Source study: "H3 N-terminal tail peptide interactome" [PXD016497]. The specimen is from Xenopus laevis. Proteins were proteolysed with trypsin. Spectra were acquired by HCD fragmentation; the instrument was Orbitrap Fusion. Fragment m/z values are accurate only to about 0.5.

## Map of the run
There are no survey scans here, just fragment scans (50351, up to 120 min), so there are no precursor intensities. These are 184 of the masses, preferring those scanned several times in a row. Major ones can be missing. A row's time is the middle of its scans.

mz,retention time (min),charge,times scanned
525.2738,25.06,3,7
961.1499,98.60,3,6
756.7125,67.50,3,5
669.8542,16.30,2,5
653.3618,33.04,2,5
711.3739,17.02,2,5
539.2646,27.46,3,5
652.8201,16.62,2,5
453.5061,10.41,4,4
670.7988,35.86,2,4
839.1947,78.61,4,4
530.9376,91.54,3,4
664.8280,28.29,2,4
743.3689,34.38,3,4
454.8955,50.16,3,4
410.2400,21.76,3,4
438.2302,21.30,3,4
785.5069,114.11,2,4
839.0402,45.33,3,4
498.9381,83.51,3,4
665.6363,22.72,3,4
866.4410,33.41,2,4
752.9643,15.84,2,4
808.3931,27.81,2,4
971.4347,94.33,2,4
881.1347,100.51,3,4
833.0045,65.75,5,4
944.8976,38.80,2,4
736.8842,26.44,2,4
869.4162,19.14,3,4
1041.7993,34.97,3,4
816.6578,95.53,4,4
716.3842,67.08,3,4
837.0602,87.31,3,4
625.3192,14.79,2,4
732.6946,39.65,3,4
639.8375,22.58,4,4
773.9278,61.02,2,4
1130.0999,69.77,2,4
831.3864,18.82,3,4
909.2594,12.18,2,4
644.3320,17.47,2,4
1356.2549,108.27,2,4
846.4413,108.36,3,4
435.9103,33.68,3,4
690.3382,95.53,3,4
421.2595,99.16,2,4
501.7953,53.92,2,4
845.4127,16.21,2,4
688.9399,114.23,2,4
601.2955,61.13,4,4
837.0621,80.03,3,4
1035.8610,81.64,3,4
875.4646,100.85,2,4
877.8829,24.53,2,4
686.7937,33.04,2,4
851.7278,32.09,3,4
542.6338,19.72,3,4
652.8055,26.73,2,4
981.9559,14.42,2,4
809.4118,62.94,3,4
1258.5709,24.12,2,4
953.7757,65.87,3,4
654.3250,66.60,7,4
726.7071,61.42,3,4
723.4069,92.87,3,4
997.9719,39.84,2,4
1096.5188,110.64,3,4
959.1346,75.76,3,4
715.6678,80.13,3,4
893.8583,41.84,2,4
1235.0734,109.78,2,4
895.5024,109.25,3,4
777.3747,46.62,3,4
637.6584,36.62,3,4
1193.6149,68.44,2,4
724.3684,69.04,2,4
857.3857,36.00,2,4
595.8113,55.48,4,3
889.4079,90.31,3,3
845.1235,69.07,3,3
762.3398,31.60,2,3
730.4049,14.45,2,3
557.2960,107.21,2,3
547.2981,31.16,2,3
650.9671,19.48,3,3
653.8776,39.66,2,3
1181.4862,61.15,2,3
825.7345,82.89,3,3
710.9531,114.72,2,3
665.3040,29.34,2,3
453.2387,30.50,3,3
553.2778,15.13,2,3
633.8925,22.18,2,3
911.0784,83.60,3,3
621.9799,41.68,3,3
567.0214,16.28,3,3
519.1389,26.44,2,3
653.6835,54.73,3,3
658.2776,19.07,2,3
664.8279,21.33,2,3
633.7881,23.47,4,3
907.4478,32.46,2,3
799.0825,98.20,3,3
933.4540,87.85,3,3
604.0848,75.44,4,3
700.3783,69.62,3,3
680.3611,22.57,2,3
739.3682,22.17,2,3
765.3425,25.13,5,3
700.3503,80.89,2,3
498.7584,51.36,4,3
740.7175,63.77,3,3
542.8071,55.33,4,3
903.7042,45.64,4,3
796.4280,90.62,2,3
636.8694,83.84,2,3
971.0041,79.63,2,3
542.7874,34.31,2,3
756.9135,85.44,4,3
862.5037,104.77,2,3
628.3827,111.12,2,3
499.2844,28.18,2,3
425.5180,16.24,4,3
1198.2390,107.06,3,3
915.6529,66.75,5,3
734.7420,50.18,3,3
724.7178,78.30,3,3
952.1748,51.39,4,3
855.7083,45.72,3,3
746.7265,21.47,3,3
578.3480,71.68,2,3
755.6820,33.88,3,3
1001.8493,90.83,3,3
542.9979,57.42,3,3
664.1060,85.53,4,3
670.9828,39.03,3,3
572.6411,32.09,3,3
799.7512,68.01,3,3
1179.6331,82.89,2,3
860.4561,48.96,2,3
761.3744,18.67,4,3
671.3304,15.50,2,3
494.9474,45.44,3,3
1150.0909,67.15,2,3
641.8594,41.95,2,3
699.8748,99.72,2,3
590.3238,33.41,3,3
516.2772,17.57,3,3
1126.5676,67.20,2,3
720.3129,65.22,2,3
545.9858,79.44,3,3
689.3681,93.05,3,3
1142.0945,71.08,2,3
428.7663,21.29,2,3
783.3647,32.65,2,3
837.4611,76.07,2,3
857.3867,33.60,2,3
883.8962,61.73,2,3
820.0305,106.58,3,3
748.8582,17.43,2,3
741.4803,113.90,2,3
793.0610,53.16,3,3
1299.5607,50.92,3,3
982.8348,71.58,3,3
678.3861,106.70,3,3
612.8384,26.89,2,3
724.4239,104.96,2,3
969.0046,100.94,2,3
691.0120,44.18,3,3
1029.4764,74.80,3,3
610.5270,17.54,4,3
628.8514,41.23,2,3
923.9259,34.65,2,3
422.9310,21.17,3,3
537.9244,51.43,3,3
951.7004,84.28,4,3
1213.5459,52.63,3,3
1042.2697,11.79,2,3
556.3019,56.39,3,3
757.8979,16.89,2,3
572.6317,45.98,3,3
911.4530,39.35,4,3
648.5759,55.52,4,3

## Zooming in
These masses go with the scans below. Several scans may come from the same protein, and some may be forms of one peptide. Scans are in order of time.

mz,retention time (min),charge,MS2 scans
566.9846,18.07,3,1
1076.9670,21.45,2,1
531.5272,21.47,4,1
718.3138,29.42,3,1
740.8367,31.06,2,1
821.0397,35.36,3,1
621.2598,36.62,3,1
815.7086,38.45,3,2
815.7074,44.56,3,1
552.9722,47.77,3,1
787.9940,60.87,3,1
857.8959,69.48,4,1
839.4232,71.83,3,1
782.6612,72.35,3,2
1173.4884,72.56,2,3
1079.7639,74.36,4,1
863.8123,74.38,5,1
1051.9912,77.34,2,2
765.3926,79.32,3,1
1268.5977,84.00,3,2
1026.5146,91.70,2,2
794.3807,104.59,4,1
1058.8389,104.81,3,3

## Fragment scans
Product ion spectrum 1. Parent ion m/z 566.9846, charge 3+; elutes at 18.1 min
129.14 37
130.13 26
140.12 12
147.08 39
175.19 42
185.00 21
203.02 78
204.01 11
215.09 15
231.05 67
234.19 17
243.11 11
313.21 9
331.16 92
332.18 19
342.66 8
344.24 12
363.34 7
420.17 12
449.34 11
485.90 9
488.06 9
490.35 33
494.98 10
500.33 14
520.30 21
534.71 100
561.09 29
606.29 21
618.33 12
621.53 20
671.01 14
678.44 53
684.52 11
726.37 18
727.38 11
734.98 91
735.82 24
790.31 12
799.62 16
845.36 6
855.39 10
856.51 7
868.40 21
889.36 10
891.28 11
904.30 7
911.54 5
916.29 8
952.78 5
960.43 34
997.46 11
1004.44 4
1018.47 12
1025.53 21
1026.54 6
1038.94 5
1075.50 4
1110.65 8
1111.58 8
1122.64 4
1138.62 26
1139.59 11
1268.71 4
Annotated peaks:
mz,ion
147.08,y1+
234.19,y2+
331.16,y3+
618.33,y6+
621.53,y11++
678.44,y12++
734.98,y13++
490.35,y13+++
799.62,y14++
231.05,b2+
344.24,b3+
855.39,b7+
129.14,y1-H2O+
313.21,y3-H2O+
500.33,y5-NH3+
1110.65,y10-H2O+
1111.58,y10-NH3+
203.02,a2+
561.09,prec-H2O+++
856.51,b7+ 13C
Match: TELNLRKPETSVPSK, 0.99

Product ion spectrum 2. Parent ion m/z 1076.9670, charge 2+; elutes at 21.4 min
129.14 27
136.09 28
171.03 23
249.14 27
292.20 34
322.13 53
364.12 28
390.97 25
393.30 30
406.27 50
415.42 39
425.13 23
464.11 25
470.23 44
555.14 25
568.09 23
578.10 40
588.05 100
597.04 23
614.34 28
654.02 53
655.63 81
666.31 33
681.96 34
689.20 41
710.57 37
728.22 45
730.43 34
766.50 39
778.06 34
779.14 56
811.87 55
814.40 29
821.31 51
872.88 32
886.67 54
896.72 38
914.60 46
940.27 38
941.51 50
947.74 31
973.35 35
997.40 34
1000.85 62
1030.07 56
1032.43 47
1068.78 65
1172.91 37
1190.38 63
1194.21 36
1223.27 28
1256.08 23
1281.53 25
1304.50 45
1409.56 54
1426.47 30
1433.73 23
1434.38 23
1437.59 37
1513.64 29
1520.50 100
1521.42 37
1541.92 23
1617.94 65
Annotated peaks:
mz,ion
322.13,y2+
425.13,y3+
588.05,y4+
1190.38,y9+
1304.50,y10+
1520.50,y12+
292.20,b2+
406.27,b3+
1437.59,b12+
821.31,a7+
1521.42,y12+ 13C
Match: YKNNISENEEESQYCFR, 0.99

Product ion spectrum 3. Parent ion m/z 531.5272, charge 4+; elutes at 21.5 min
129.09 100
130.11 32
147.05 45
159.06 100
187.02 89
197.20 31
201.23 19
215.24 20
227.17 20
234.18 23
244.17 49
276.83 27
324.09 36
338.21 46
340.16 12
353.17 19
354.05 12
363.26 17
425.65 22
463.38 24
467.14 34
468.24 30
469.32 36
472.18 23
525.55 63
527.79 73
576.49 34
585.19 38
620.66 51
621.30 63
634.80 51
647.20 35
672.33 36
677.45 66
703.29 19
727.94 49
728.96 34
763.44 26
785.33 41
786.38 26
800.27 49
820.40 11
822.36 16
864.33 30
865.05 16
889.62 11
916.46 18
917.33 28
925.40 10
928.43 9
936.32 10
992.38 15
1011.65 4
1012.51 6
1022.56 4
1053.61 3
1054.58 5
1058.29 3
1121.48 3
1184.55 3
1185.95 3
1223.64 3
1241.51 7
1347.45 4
Annotated peaks:
mz,ion
147.05,y1+
234.18,y2+
363.26,y3+
1054.58,y9+
527.79,y9++
585.19,y10++
621.30,y11++
727.94,y13++
763.44,y14++
820.40,y15++
129.09,y1-H2O+
1223.64,y11-NH3+
353.17,b3-NH3+
467.14,b4-H2O+
677.45,y12++ or b12++
Match: QLQDIATLADQRQAAHESK, 0.99

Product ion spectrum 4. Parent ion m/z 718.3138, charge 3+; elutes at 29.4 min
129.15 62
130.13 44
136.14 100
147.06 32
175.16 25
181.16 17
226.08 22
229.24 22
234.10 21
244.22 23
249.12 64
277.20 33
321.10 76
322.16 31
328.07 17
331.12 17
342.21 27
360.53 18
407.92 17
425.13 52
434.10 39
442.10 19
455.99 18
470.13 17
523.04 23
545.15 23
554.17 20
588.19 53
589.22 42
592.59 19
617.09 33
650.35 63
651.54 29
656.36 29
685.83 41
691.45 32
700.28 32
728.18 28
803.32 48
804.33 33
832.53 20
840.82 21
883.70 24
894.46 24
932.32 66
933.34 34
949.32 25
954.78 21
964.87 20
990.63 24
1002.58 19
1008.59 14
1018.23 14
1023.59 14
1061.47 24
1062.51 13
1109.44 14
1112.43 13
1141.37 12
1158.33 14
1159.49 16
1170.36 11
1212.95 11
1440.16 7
The same neutral mass as scan 2, at another charge, but 8 min later. Recurring here: that scan's y2+, y3+ and y4+.
Annotated peaks:
mz,ion
175.16,y1+
322.16,y2+
425.13,y3+
588.19,y4+
803.32,y6+
932.32,y7+
1061.47,y8+
147.06,b2++
136.14,imm(Y)
933.34,y7+ 13C
1062.51,y8+ 13C
Match: YKNNISENEEESQYCFR, 0.98

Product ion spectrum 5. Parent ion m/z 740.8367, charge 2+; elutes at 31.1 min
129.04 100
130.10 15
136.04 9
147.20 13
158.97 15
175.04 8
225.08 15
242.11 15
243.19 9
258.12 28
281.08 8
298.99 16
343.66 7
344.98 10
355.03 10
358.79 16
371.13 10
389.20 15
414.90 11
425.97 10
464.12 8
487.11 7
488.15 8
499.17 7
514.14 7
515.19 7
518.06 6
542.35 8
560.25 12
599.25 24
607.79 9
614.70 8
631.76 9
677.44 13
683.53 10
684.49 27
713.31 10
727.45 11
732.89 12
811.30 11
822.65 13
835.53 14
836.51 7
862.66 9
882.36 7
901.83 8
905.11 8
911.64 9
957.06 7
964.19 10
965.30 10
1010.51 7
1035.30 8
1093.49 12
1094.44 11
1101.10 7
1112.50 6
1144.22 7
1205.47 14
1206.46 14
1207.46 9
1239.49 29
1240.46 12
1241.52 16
Annotated peaks:
mz,ion
147.20,y1+
488.15,y4+
1094.44,y9+
258.12,b2+
518.06,b4+
1205.47,b10+
129.04,y1-H2O+
1206.46,y10-NH3+
1207.46,y10-NH3+ 13C
Match: KEEMSKEMDPEK, 0.85

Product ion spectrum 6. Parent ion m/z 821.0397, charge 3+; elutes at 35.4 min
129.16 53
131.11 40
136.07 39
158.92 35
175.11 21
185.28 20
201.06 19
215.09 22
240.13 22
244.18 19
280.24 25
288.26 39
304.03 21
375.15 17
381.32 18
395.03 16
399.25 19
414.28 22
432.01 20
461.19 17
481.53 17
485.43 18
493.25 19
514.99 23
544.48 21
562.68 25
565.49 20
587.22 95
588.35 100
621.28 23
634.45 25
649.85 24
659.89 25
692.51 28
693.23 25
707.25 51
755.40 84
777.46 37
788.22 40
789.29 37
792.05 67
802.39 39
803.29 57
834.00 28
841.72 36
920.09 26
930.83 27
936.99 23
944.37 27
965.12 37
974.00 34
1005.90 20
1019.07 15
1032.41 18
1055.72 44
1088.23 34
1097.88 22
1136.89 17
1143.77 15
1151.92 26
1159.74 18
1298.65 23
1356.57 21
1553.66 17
Annotated peaks:
mz,ion
175.11,y1+
1553.66,y12+
777.46,y12++
841.72,y13++
1151.92,y18++
792.05,y19+++
158.92,b2+
288.26,b3+
131.11,a2+
136.07,imm(Y)
Match: SAEYSIEKPM[Oxidation]EIM[Oxidation]DQDKQMR, 0.50; or SAEYSIEKPMEIM[Oxidation]DQDKQM[Oxidation]R, 0.30; or SAEYSIEKPM[Oxidation]EIMDQDKQM[Oxidation]R, 0.05
The fragments leave the site open.

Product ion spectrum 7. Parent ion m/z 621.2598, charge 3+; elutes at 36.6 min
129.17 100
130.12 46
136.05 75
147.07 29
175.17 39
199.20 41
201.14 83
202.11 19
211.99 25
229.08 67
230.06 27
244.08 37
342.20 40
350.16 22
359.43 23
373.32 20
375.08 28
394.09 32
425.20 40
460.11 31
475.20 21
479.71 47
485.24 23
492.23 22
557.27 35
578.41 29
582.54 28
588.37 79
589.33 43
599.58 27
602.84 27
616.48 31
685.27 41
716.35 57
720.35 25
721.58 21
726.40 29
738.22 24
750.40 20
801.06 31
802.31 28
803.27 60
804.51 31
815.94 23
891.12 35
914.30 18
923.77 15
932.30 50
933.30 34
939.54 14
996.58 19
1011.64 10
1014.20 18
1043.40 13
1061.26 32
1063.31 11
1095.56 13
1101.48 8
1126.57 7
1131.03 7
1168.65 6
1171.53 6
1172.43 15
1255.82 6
Against scan 4, the neutral mass is about 291.16 Da lighter. Shared peaks include scan 4's y1+, y3+, y4+, y6+, y7+ and y8+.
Annotated peaks:
mz,ion
175.17,y1+
425.20,y3+
588.37,y4+
716.35,y5+
803.27,y6+
932.30,y7+
1061.26,y8+
229.08,b2+
342.20,b3+
1043.40,y8-H2O+
1172.43,y9-H2O+
211.99,b2-NH3+
201.14,a2+
136.05,imm(Y)
933.30,y7+ 13C
Match: NNISENEEESQYCFR, 0.99

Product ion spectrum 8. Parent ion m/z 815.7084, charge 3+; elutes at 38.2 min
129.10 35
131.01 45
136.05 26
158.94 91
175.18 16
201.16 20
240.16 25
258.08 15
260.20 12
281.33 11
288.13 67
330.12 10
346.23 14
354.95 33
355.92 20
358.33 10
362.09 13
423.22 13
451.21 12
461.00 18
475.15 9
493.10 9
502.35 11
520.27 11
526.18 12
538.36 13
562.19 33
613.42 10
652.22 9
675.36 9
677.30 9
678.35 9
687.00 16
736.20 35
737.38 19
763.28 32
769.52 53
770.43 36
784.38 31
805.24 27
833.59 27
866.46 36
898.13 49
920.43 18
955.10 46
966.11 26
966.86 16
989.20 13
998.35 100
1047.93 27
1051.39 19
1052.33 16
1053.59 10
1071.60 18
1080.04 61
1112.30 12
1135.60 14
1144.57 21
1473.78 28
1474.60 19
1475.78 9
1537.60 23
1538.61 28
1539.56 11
Annotated peaks:
mz,ion
562.19,y4+
677.30,y5+
805.24,y6+
920.43,y7+
1051.39,y8+
526.18,y8++
1537.60,y12+
769.52,y12++
833.59,y13++
898.13,y14++
998.35,y16++
158.94,b2+
451.21,b4+
763.28,b13++
131.01,a2+
288.13,b3+ or y2-H2O+
136.05,imm(Y)
1052.33,y8+ 13C
Match: SAEYSIEKPM[Oxidation]EIMDQDKQMR, 0.95

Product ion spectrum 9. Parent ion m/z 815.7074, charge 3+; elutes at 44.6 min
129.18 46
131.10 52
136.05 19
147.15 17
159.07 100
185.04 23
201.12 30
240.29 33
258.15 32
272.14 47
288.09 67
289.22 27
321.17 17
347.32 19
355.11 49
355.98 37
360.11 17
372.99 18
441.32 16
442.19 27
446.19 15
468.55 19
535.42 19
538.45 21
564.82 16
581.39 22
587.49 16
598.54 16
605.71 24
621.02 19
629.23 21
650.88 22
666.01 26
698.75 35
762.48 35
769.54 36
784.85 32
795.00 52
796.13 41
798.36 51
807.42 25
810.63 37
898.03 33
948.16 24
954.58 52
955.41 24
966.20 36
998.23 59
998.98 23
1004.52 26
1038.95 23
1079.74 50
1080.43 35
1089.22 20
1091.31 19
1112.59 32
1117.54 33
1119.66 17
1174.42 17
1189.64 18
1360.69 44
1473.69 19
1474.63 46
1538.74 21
Annotated peaks:
mz,ion
769.54,y12++
898.03,y14++
954.58,y15++
998.23,y16++
1079.74,y17++
159.07,b2+
288.09,b3+
538.45,b5+
131.10,a2+
136.05,imm(Y)
Match: SAEYSIEKPMEIM[Oxidation]DQDKQMR, 0.50; or SAEYSIEKPMEIMDQDKQM[Oxidation]R, 0.25; or SAEYSIEKPM[Oxidation]EIMDQDKQMR, 0.15
The fragments leave the site open.

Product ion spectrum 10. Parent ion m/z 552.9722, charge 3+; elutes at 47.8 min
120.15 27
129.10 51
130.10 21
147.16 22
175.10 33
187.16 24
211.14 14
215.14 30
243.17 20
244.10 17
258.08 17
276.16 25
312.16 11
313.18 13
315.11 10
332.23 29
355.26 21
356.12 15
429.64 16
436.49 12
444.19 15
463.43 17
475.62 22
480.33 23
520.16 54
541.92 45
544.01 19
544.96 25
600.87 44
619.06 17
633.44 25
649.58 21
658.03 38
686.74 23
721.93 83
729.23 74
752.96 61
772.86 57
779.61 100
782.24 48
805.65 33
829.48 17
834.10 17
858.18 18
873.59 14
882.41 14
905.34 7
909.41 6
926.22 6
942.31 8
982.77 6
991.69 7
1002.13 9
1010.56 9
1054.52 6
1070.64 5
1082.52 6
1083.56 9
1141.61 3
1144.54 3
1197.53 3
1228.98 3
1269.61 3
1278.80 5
Annotated peaks:
mz,ion
175.10,y1+
429.64,y7++
480.33,y8++
600.87,y10++
658.03,y11++
721.93,y12++
779.61,y13++
520.16,y13+++
215.14,b2+
313.18,y2-H2O+
1070.64,y9-NH3+
187.16,a2+
315.11,a3+
Match: VDQNLQTALELTRR, 0.99

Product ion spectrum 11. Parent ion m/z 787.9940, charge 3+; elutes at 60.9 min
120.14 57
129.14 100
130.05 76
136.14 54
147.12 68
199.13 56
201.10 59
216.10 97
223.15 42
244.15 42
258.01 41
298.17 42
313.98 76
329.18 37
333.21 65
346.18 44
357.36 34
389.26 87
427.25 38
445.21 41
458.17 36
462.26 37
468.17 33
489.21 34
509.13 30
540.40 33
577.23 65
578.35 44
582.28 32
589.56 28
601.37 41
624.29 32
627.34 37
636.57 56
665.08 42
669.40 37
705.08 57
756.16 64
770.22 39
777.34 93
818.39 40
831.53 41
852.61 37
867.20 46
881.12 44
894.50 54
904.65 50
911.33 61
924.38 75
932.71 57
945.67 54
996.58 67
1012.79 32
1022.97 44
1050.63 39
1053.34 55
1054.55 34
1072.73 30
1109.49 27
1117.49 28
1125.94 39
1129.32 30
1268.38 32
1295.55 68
Annotated peaks:
mz,ion
147.12,y1+
333.21,y2+
462.26,y3+
577.23,y4+
777.34,y6+
924.38,y7+
1053.34,y8+
445.21,b4+
120.14,imm(F)
Match: VSEETNDDGFSQEM[Oxidation]SLDEWK, 0.99

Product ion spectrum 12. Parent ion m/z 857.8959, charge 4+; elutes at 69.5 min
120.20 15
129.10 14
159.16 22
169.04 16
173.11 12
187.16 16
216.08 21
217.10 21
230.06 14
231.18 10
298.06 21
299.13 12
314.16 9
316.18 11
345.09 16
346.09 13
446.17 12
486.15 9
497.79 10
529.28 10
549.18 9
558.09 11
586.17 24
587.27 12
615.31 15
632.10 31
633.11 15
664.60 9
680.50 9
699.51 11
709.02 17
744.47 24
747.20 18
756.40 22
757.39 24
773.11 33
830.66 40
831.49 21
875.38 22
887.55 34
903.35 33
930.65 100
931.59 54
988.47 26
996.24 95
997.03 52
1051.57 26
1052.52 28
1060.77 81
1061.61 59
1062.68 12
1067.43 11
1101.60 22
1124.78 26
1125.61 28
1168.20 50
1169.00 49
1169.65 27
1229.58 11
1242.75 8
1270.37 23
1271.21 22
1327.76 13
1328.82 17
Annotated peaks:
mz,ion
632.10,y5+
747.20,y6+
875.38,y7+
988.47,y8+
1101.60,y9+
1229.58,y10+
773.11,y12++
830.66,y13++
930.65,y15++
996.24,y16++
664.60,y16+++
1060.77,y17++
1124.78,y18++
1168.20,y19++
1270.37,y21++
1327.76,y22++
187.16,b2+
316.18,b3+
129.10,y1-H2O+
216.08,y2-H2O+
217.10,y2-NH3+
169.04,b2-H2O+
298.06,b3-H2O+
615.31,y5-NH3+ or y10++
120.20,imm(F)
633.11,y5+ 13C
Match: VSEETNDDGFSQEMSLDEWKLLQDQNRSK, 0.99

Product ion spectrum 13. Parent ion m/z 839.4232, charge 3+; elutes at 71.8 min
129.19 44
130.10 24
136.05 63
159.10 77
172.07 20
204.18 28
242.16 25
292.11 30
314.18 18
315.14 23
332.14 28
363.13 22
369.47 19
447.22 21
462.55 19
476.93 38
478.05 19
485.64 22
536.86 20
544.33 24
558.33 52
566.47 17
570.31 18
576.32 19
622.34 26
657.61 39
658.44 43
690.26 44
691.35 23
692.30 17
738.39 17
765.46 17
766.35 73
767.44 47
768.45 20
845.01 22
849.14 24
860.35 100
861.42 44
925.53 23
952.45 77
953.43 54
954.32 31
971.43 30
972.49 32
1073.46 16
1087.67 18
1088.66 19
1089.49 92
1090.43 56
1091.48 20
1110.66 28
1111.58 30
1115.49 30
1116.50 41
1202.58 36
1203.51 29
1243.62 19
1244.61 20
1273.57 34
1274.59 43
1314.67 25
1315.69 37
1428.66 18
Annotated peaks:
mz,ion
204.18,y2+
332.14,y3+
447.22,y4+
576.32,y5+
690.26,y6+
860.35,y8+
1089.49,y10+
1202.58,y11+
1273.57,y12+
925.53,y16++
242.16,b2+
570.31,b5+
766.35,b7+
952.45,b8+
476.93,b8++
1115.49,b9+
558.33,b9++
1243.62,b10+
622.34,b10++
1314.67,b11+
657.61,b11++
314.18,y3-H2O+
315.14,y3-NH3+
738.39,a7+
971.43,b17++ or y9-NH3+
136.05,imm(Y)
159.10,imm(W)
691.35,y6+ 13C
767.44,b7+ 13C
861.42,y8+ 13C
953.43,b8+ 13C
1090.43,y10+ 13C
1203.51,y11+ 13C
Match: LQGRDPVWYQALTQGLNEDQGK, 0.99

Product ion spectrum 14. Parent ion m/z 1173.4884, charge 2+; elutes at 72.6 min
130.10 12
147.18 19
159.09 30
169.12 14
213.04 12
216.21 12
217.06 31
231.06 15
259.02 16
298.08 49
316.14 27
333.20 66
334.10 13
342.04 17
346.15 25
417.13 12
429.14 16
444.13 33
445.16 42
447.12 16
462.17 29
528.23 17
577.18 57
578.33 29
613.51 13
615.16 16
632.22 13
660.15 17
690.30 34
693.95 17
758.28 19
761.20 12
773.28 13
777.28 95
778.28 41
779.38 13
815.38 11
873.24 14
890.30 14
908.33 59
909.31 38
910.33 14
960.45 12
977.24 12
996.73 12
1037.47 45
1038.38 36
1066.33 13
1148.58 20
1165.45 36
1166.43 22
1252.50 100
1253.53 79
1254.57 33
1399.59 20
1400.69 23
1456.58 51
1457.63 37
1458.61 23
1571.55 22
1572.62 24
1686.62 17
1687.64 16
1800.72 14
Compared with scan 11, this peptide measures about 16.00 Da lighter. Shared peaks include scan 11's b4+, y1+, y2+, y3+, y4+ and y6+. Moved by the same mass: scan 11's y7+ to 908.33, y8+ to 1037.47.
Annotated peaks:
mz,ion
147.18,y1+
333.20,y2+
462.17,y3+
577.18,y4+
690.30,y5+
777.28,y6+
908.33,y7+
1037.47,y8+
1165.45,y9+
1252.50,y10+
1399.59,y11+
1456.58,y12+
1571.55,y13+
1686.62,y14+
1800.72,y15+
316.14,b3+
445.16,b4+
660.15,b6+
890.30,b8+
130.10,y1-NH3+
444.13,y3-H2O+
169.12,b2-H2O+
298.08,b3-H2O+
528.23,b5-H2O+
758.28,b7-NH3+
873.24,b8-NH3+
417.13,a4+
632.22,a6+
578.33,y4+ 13C
778.28,y6+ 13C
909.31,y7+ 13C
1038.38,y8+ 13C
1166.43,y9+ 13C
1253.53,y10+ 13C
1457.63,y12+ 13C
1572.62,y13+ 13C
1687.64,y14+ 13C
Match: VSEETNDDGFSQEMSLDEWK, 0.99

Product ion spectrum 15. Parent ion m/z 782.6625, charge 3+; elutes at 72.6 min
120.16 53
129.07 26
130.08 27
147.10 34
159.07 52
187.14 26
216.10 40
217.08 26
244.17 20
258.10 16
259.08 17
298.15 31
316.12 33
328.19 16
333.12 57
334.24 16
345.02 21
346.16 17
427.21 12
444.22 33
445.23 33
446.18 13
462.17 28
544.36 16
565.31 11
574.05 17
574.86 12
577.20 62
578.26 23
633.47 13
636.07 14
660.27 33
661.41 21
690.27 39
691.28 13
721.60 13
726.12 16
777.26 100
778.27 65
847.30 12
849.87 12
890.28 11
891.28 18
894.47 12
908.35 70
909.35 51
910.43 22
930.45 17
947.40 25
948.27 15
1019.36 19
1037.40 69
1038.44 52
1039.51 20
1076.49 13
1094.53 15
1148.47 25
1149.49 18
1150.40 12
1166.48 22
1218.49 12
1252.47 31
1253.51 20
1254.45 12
The same neutral mass as scan 14, in a different charge state and at about the same time. The peaks in common include scan 14's y2+, y3+, y4+, y5+, y6+, y7+, y8+ and y10+.
Annotated peaks:
mz,ion
147.10,y1+
333.12,y2+
462.17,y3+
577.20,y4+
690.27,y5+
777.26,y6+
908.35,y7+
1037.40,y8+
1252.47,y10+
187.14,b2+
316.12,b3+
445.23,b4+
660.27,b6+
890.28,b8+
947.40,b9+
129.07,y1-H2O+
1019.36,y8-H2O+
1148.47,y9-NH3+
427.21,b4-H2O+
120.16,imm(F)
159.07,imm(W)
446.18,b4+ 13C
578.26,y4+ 13C
691.28,y5+ 13C
778.27,y6+ 13C
909.35,y7+ 13C
948.27,b9+ 13C
1038.44,y8+ 13C
1149.49,y9-NH3+ 13C
1253.51,y10+ 13C
Match: VSEETNDDGFSQEMSLDEWK, 0.99

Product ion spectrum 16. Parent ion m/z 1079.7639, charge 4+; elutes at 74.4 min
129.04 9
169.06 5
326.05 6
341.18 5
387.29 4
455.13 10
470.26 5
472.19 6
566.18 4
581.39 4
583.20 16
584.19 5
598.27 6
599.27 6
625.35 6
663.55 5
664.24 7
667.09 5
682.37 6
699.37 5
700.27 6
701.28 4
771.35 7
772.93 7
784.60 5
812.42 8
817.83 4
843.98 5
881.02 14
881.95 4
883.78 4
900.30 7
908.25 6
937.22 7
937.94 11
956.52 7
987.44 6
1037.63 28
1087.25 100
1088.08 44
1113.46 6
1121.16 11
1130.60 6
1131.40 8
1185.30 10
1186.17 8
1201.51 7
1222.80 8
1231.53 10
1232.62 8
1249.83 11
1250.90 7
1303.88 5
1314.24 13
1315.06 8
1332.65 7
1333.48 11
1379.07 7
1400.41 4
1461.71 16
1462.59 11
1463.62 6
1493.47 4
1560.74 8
Annotated peaks:
mz,ion
341.18,y3+
470.26,y4+
700.27,y6+
771.35,y7+
900.30,y8+
1130.60,y10+
1231.53,y11+
1332.65,y12+
1461.71,y13+
1560.74,y14+
812.42,b8+
956.52,b10+
699.37,b14++
772.93,b15++
881.02,b17++
937.94,b18++
1037.63,b20++
1087.25,b21++
1185.30,b23++
1249.83,b24++
1314.24,b25++
129.04,y1-H2O+
581.39,y5-H2O+
682.37,y6-H2O+
1113.46,y10-NH3+
1232.62,y11+ 13C
1462.59,y13+ 13C
Match: GGSGPRNWGSIKEAFSEIEAVPVEEQVETTETEATEEHGK with an M+1 precursor, 0.99

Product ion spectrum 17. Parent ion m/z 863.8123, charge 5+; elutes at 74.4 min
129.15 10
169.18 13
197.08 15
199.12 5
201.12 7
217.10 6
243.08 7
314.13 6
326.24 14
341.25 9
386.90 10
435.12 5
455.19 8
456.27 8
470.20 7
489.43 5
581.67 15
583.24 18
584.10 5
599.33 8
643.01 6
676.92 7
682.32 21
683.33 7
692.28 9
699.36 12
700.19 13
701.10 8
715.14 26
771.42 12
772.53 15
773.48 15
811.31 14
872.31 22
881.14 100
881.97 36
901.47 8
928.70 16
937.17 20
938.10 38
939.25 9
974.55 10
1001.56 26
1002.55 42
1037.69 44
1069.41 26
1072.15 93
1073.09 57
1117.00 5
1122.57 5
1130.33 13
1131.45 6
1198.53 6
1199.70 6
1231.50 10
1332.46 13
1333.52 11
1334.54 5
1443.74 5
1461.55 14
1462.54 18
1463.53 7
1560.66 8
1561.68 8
Annotated peaks:
mz,ion
341.25,y3+
470.20,y4+
700.19,y6+
771.42,y7+
1130.33,y10+
1231.50,y11+
1332.46,y12+
1461.55,y13+
1560.66,y14+
1072.15,y19++
435.12,b9++
1069.41,b11+
699.36,b14++
881.14,b17++
1037.69,b20++
692.28,b20+++
682.32,y6-H2O+
683.33,y6-H2O+ 13C
701.10,y6+ 13C
1131.45,y10+ 13C
1333.52,y12+ 13C
1561.68,y14+ 13C
Match: GGSGPRNWGSIKEAFSEIEAVPVEEQVETTETEATEEHGK, 0.98

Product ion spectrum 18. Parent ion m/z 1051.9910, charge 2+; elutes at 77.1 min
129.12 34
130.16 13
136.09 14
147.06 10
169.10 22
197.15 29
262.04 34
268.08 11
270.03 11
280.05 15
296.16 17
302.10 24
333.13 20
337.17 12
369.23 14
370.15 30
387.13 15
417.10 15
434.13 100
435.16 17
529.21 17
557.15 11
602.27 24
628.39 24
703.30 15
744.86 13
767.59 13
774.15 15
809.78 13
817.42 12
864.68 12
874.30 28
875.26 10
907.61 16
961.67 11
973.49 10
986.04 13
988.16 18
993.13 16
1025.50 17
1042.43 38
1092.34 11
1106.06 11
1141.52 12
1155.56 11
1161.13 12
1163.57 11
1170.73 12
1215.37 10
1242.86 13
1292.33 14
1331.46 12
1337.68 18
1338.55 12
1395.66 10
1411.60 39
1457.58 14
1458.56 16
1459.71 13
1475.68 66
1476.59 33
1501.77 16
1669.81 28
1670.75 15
Annotated peaks:
mz,ion
280.05,y2+
337.17,y3+
434.13,y4+
602.27,y6+
1475.68,y14+
333.13,b3+
628.39,b6+
1501.77,b14+
1669.81,b16+
986.04,b19++
417.10,y4-NH3+
1457.58,y14-H2O+
1458.56,y14-NH3+
1155.56,a11+
262.04,b2+ or y2-H2O+
529.21,b5+ or y10++
435.16,y4+ 13C
1459.71,y14-NH3+ 13C
1476.59,y14+ 13C
1670.75,b16+ 13C
Match: FNAPVVPSSFHFGNPAPGM[Oxidation]N, 0.90

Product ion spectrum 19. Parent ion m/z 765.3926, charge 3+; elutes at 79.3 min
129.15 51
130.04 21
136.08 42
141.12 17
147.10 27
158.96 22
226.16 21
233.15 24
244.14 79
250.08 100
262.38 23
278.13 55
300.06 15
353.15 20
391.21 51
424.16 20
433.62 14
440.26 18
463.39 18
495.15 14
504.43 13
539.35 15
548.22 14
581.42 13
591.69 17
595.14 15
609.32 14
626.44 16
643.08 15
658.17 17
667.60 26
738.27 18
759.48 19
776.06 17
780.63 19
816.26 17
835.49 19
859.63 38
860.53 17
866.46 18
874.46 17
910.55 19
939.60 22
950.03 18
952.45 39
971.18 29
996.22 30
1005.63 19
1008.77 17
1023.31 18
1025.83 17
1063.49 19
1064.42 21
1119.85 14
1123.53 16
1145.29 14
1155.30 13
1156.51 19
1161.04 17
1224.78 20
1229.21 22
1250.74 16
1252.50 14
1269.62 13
Annotated peaks:
mz,ion
147.10,y1+
244.14,y2+
440.26,y4+
539.35,y5+
667.60,y6+
780.63,y7+
1224.78,y11+
816.26,y14++
859.63,y15++
952.45,y16++
278.13,b2+
391.21,b3+
129.15,y1-H2O+
226.16,y2-H2O+
250.08,a2+
1008.77,y9+ or y17++
759.48,prec-H2O+++
136.08,imm(Y)
158.96,imm(W)
Match: NYIWSQDYTDVEIKVPVPK, 0.99

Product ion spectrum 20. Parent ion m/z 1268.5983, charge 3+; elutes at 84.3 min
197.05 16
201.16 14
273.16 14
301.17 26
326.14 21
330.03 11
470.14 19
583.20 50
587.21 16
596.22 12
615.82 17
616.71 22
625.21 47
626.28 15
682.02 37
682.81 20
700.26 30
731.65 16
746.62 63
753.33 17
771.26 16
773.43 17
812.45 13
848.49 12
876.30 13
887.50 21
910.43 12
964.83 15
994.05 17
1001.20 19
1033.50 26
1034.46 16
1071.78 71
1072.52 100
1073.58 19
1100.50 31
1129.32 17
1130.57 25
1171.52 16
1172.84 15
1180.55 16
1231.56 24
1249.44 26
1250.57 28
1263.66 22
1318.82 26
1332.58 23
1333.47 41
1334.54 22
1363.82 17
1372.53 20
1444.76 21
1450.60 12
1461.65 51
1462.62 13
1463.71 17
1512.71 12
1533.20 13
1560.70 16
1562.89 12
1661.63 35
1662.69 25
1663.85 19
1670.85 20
Relative to scan 17, the neutral mass is about 511.25 Da lighter. Recurring here: that scan's y6+, y7+, y10+, y11+, y12+, y13+, y14+ and y19++. Shifted by that mass, divided by the ion's charge: that scan's b17++ to 625.21 (b11++ here).
Annotated peaks:
mz,ion
470.14,y4+
700.26,y6+
771.26,y7+
1130.57,y10+
1231.56,y11+
1332.58,y12+
1461.65,y13+
1560.70,y14+
1071.78,y19++
301.17,b2+
1033.50,b9+
1249.44,b11+
625.21,b11++
682.02,b12++
746.62,b13++
1661.63,b15+
994.05,b18++
753.33,y7-H2O+
273.16,a2+
1463.71,a13+
1034.46,b9+ 13C
1462.62,y13+ 13C
1662.69,b15+ 13C
Match: NWGSIKEAFSEIEAVPVEEQVETTETEATEEHGK, 0.99

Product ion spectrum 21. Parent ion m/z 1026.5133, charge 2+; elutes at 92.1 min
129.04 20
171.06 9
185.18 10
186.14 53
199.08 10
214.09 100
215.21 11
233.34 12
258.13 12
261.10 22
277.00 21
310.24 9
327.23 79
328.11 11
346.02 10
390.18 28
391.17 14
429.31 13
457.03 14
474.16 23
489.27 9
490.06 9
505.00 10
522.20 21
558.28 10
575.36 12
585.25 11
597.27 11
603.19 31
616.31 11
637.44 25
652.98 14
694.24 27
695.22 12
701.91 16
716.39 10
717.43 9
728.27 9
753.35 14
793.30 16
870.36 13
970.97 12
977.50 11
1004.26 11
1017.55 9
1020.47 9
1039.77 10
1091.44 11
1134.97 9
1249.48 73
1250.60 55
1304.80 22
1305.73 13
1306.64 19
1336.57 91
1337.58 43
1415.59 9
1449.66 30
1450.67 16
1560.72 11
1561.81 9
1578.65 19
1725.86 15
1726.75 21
Annotated peaks:
mz,ion
522.20,y4+
694.24,y6+
793.30,y7+
1336.57,y12+
1449.66,y13+
1578.65,y14+
1725.86,y15+
214.09,b2+
327.23,b3+
474.16,b4+
603.19,b5+
716.39,b6+
1415.59,b13+
129.04,y1-H2O+
1020.47,y9-NH3+
1560.72,y14-H2O+
310.24,b3-NH3+
585.25,b5-H2O+
186.14,a2+
1017.55,prec-H2O++
695.22,y6+ 13C
1337.58,y12+ 13C
1450.67,y13+ 13C
1561.81,y14-H2O+ 13C
Match: NVIFEITPTDEVGDFEVK, 0.99

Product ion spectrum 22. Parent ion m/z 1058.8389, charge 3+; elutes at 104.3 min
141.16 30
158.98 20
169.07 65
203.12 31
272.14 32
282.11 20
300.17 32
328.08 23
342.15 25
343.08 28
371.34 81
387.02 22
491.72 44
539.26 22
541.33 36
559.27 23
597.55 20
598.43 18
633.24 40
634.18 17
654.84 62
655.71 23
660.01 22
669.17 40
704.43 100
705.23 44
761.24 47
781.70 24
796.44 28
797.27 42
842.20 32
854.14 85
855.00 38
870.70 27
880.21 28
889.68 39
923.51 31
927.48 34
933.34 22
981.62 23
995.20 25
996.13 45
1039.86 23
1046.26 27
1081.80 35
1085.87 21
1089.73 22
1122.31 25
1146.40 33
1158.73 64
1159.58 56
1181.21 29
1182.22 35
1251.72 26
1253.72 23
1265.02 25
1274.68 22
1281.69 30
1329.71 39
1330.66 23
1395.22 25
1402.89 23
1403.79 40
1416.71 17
Annotated peaks:
mz,ion
203.12,y2+
371.34,y4+
1089.73,y10+
491.72,b8++
541.33,b9++
654.84,b11++
704.43,b12++
761.24,b13++
796.44,b14++
854.14,b15++
889.68,b16++
995.20,b18++
1158.73,b21++
1402.89,b25++
633.24,y6+ or b5+
Match: REEAFPHDVINVLADAPNPDDPEDFPALA, 0.99

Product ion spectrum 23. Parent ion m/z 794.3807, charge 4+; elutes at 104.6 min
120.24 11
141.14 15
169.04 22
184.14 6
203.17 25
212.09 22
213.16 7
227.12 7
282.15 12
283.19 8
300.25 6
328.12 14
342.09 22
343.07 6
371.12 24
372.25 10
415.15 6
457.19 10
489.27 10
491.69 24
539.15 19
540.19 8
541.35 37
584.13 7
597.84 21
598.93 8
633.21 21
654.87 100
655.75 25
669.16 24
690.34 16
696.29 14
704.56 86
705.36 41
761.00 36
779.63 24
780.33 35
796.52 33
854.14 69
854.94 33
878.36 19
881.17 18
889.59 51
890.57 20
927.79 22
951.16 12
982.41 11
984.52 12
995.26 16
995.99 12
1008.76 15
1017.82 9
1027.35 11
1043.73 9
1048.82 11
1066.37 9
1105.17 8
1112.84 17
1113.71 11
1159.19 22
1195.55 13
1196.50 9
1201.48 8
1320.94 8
The same neutral mass as scan 22, in a different charge state and at about the same time. Recurring here: that scan's b12++, b13++, b14++, b15++, b16++, b18++, y2+ and y4+.
Annotated peaks:
mz,ion
203.17,y2+
371.12,y4+
415.15,b3+
982.41,b8+
491.69,b8++
541.35,b9++
597.84,b10++
654.87,b11++
704.56,b12++
761.00,b13++
796.52,b14++
854.14,b15++
889.59,b16++
995.26,b18++
1043.73,b19++
633.21,y6+ or b5+
120.24,imm(F)
Match: REEAFPHDVINVLADAPNPDDPEDFPALA, 0.98

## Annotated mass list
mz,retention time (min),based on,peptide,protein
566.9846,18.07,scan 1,TELNLRKPETSVPSK,habp4.S
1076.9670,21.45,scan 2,YKNNISENEEESQYCFR,habp4.S
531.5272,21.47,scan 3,QLQDIATLADQRQAAHESK,a variant or close relative of ipo7.L
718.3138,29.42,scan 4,YKNNISENEEESQYCFR,habp4.S
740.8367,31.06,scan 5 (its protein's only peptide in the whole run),KEEMSKEMDPEK,Auxilin (A0A974HP68) (rests on one peptide)
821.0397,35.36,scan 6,SAEYSIEKPM[Oxidation]EIM[Oxidation]DQDKQMR (site uncertain),habp4.S
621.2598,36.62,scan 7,NNISENEEESQYCFR,habp4.S
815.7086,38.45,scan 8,SAEYSIEKPM[Oxidation]EIMDQDKQMR,habp4.S
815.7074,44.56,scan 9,SAEYSIEKPMEIM[Oxidation]DQDKQMR (site uncertain),habp4.S
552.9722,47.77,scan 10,VDQNLQTALELTRR,ipo7.L
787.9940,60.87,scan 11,VSEETNDDGFSQEM[Oxidation]SLDEWK,habp4.S
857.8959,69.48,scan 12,VSEETNDDGFSQEMSLDEWKLLQDQNRSK,habp4.S
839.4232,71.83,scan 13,LQGRDPVWYQALTQGLNEDQGK,ipo7.L
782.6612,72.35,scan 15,VSEETNDDGFSQEMSLDEWK,habp4.S
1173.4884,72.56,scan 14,VSEETNDDGFSQEMSLDEWK,habp4.S
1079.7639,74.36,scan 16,GGSGPRNWGSIKEAFSEIEAVPVEEQVETTETEATEEHGK with an M+1 precursor,habp4.S
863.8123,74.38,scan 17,GGSGPRNWGSIKEAFSEIEAVPVEEQVETTETEATEEHGK,habp4.S
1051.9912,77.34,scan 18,FNAPVVPSSFHFGNPAPGM[Oxidation]N,a variant or close relative of ipo7.L
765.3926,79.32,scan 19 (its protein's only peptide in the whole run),NYIWSQDYTDVEIKVPVPK,nudcd3.S (rests on one peptide)
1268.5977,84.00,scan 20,NWGSIKEAFSEIEAVPVEEQVETTETEATEEHGK,habp4.S
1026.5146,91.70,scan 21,NVIFEITPTDEVGDFEVK,iqgap1.S
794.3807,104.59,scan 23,REEAFPHDVINVLADAPNPDDPEDFPALA,habp4.S
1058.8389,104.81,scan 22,REEAFPHDVINVLADAPNPDDPEDFPALA,habp4.S

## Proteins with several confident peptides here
- Scans 1, 2, 4, 6, 7, 8, 9, 11, 12, 14, 15, 16, 17, 20, 22 and 23: 9 peptides of Intracellular hyaluronan-binding protein 4.S (habp4.S, Q6NRY1). These scans cover residues 140-159, 208-291, 300-316 and 351-379 of its 379 residues.
- Scans 3, 10, 13 and 18: 4 peptides of Importin 7 L homeolog (ipo7.L, O42480) or of its close relatives.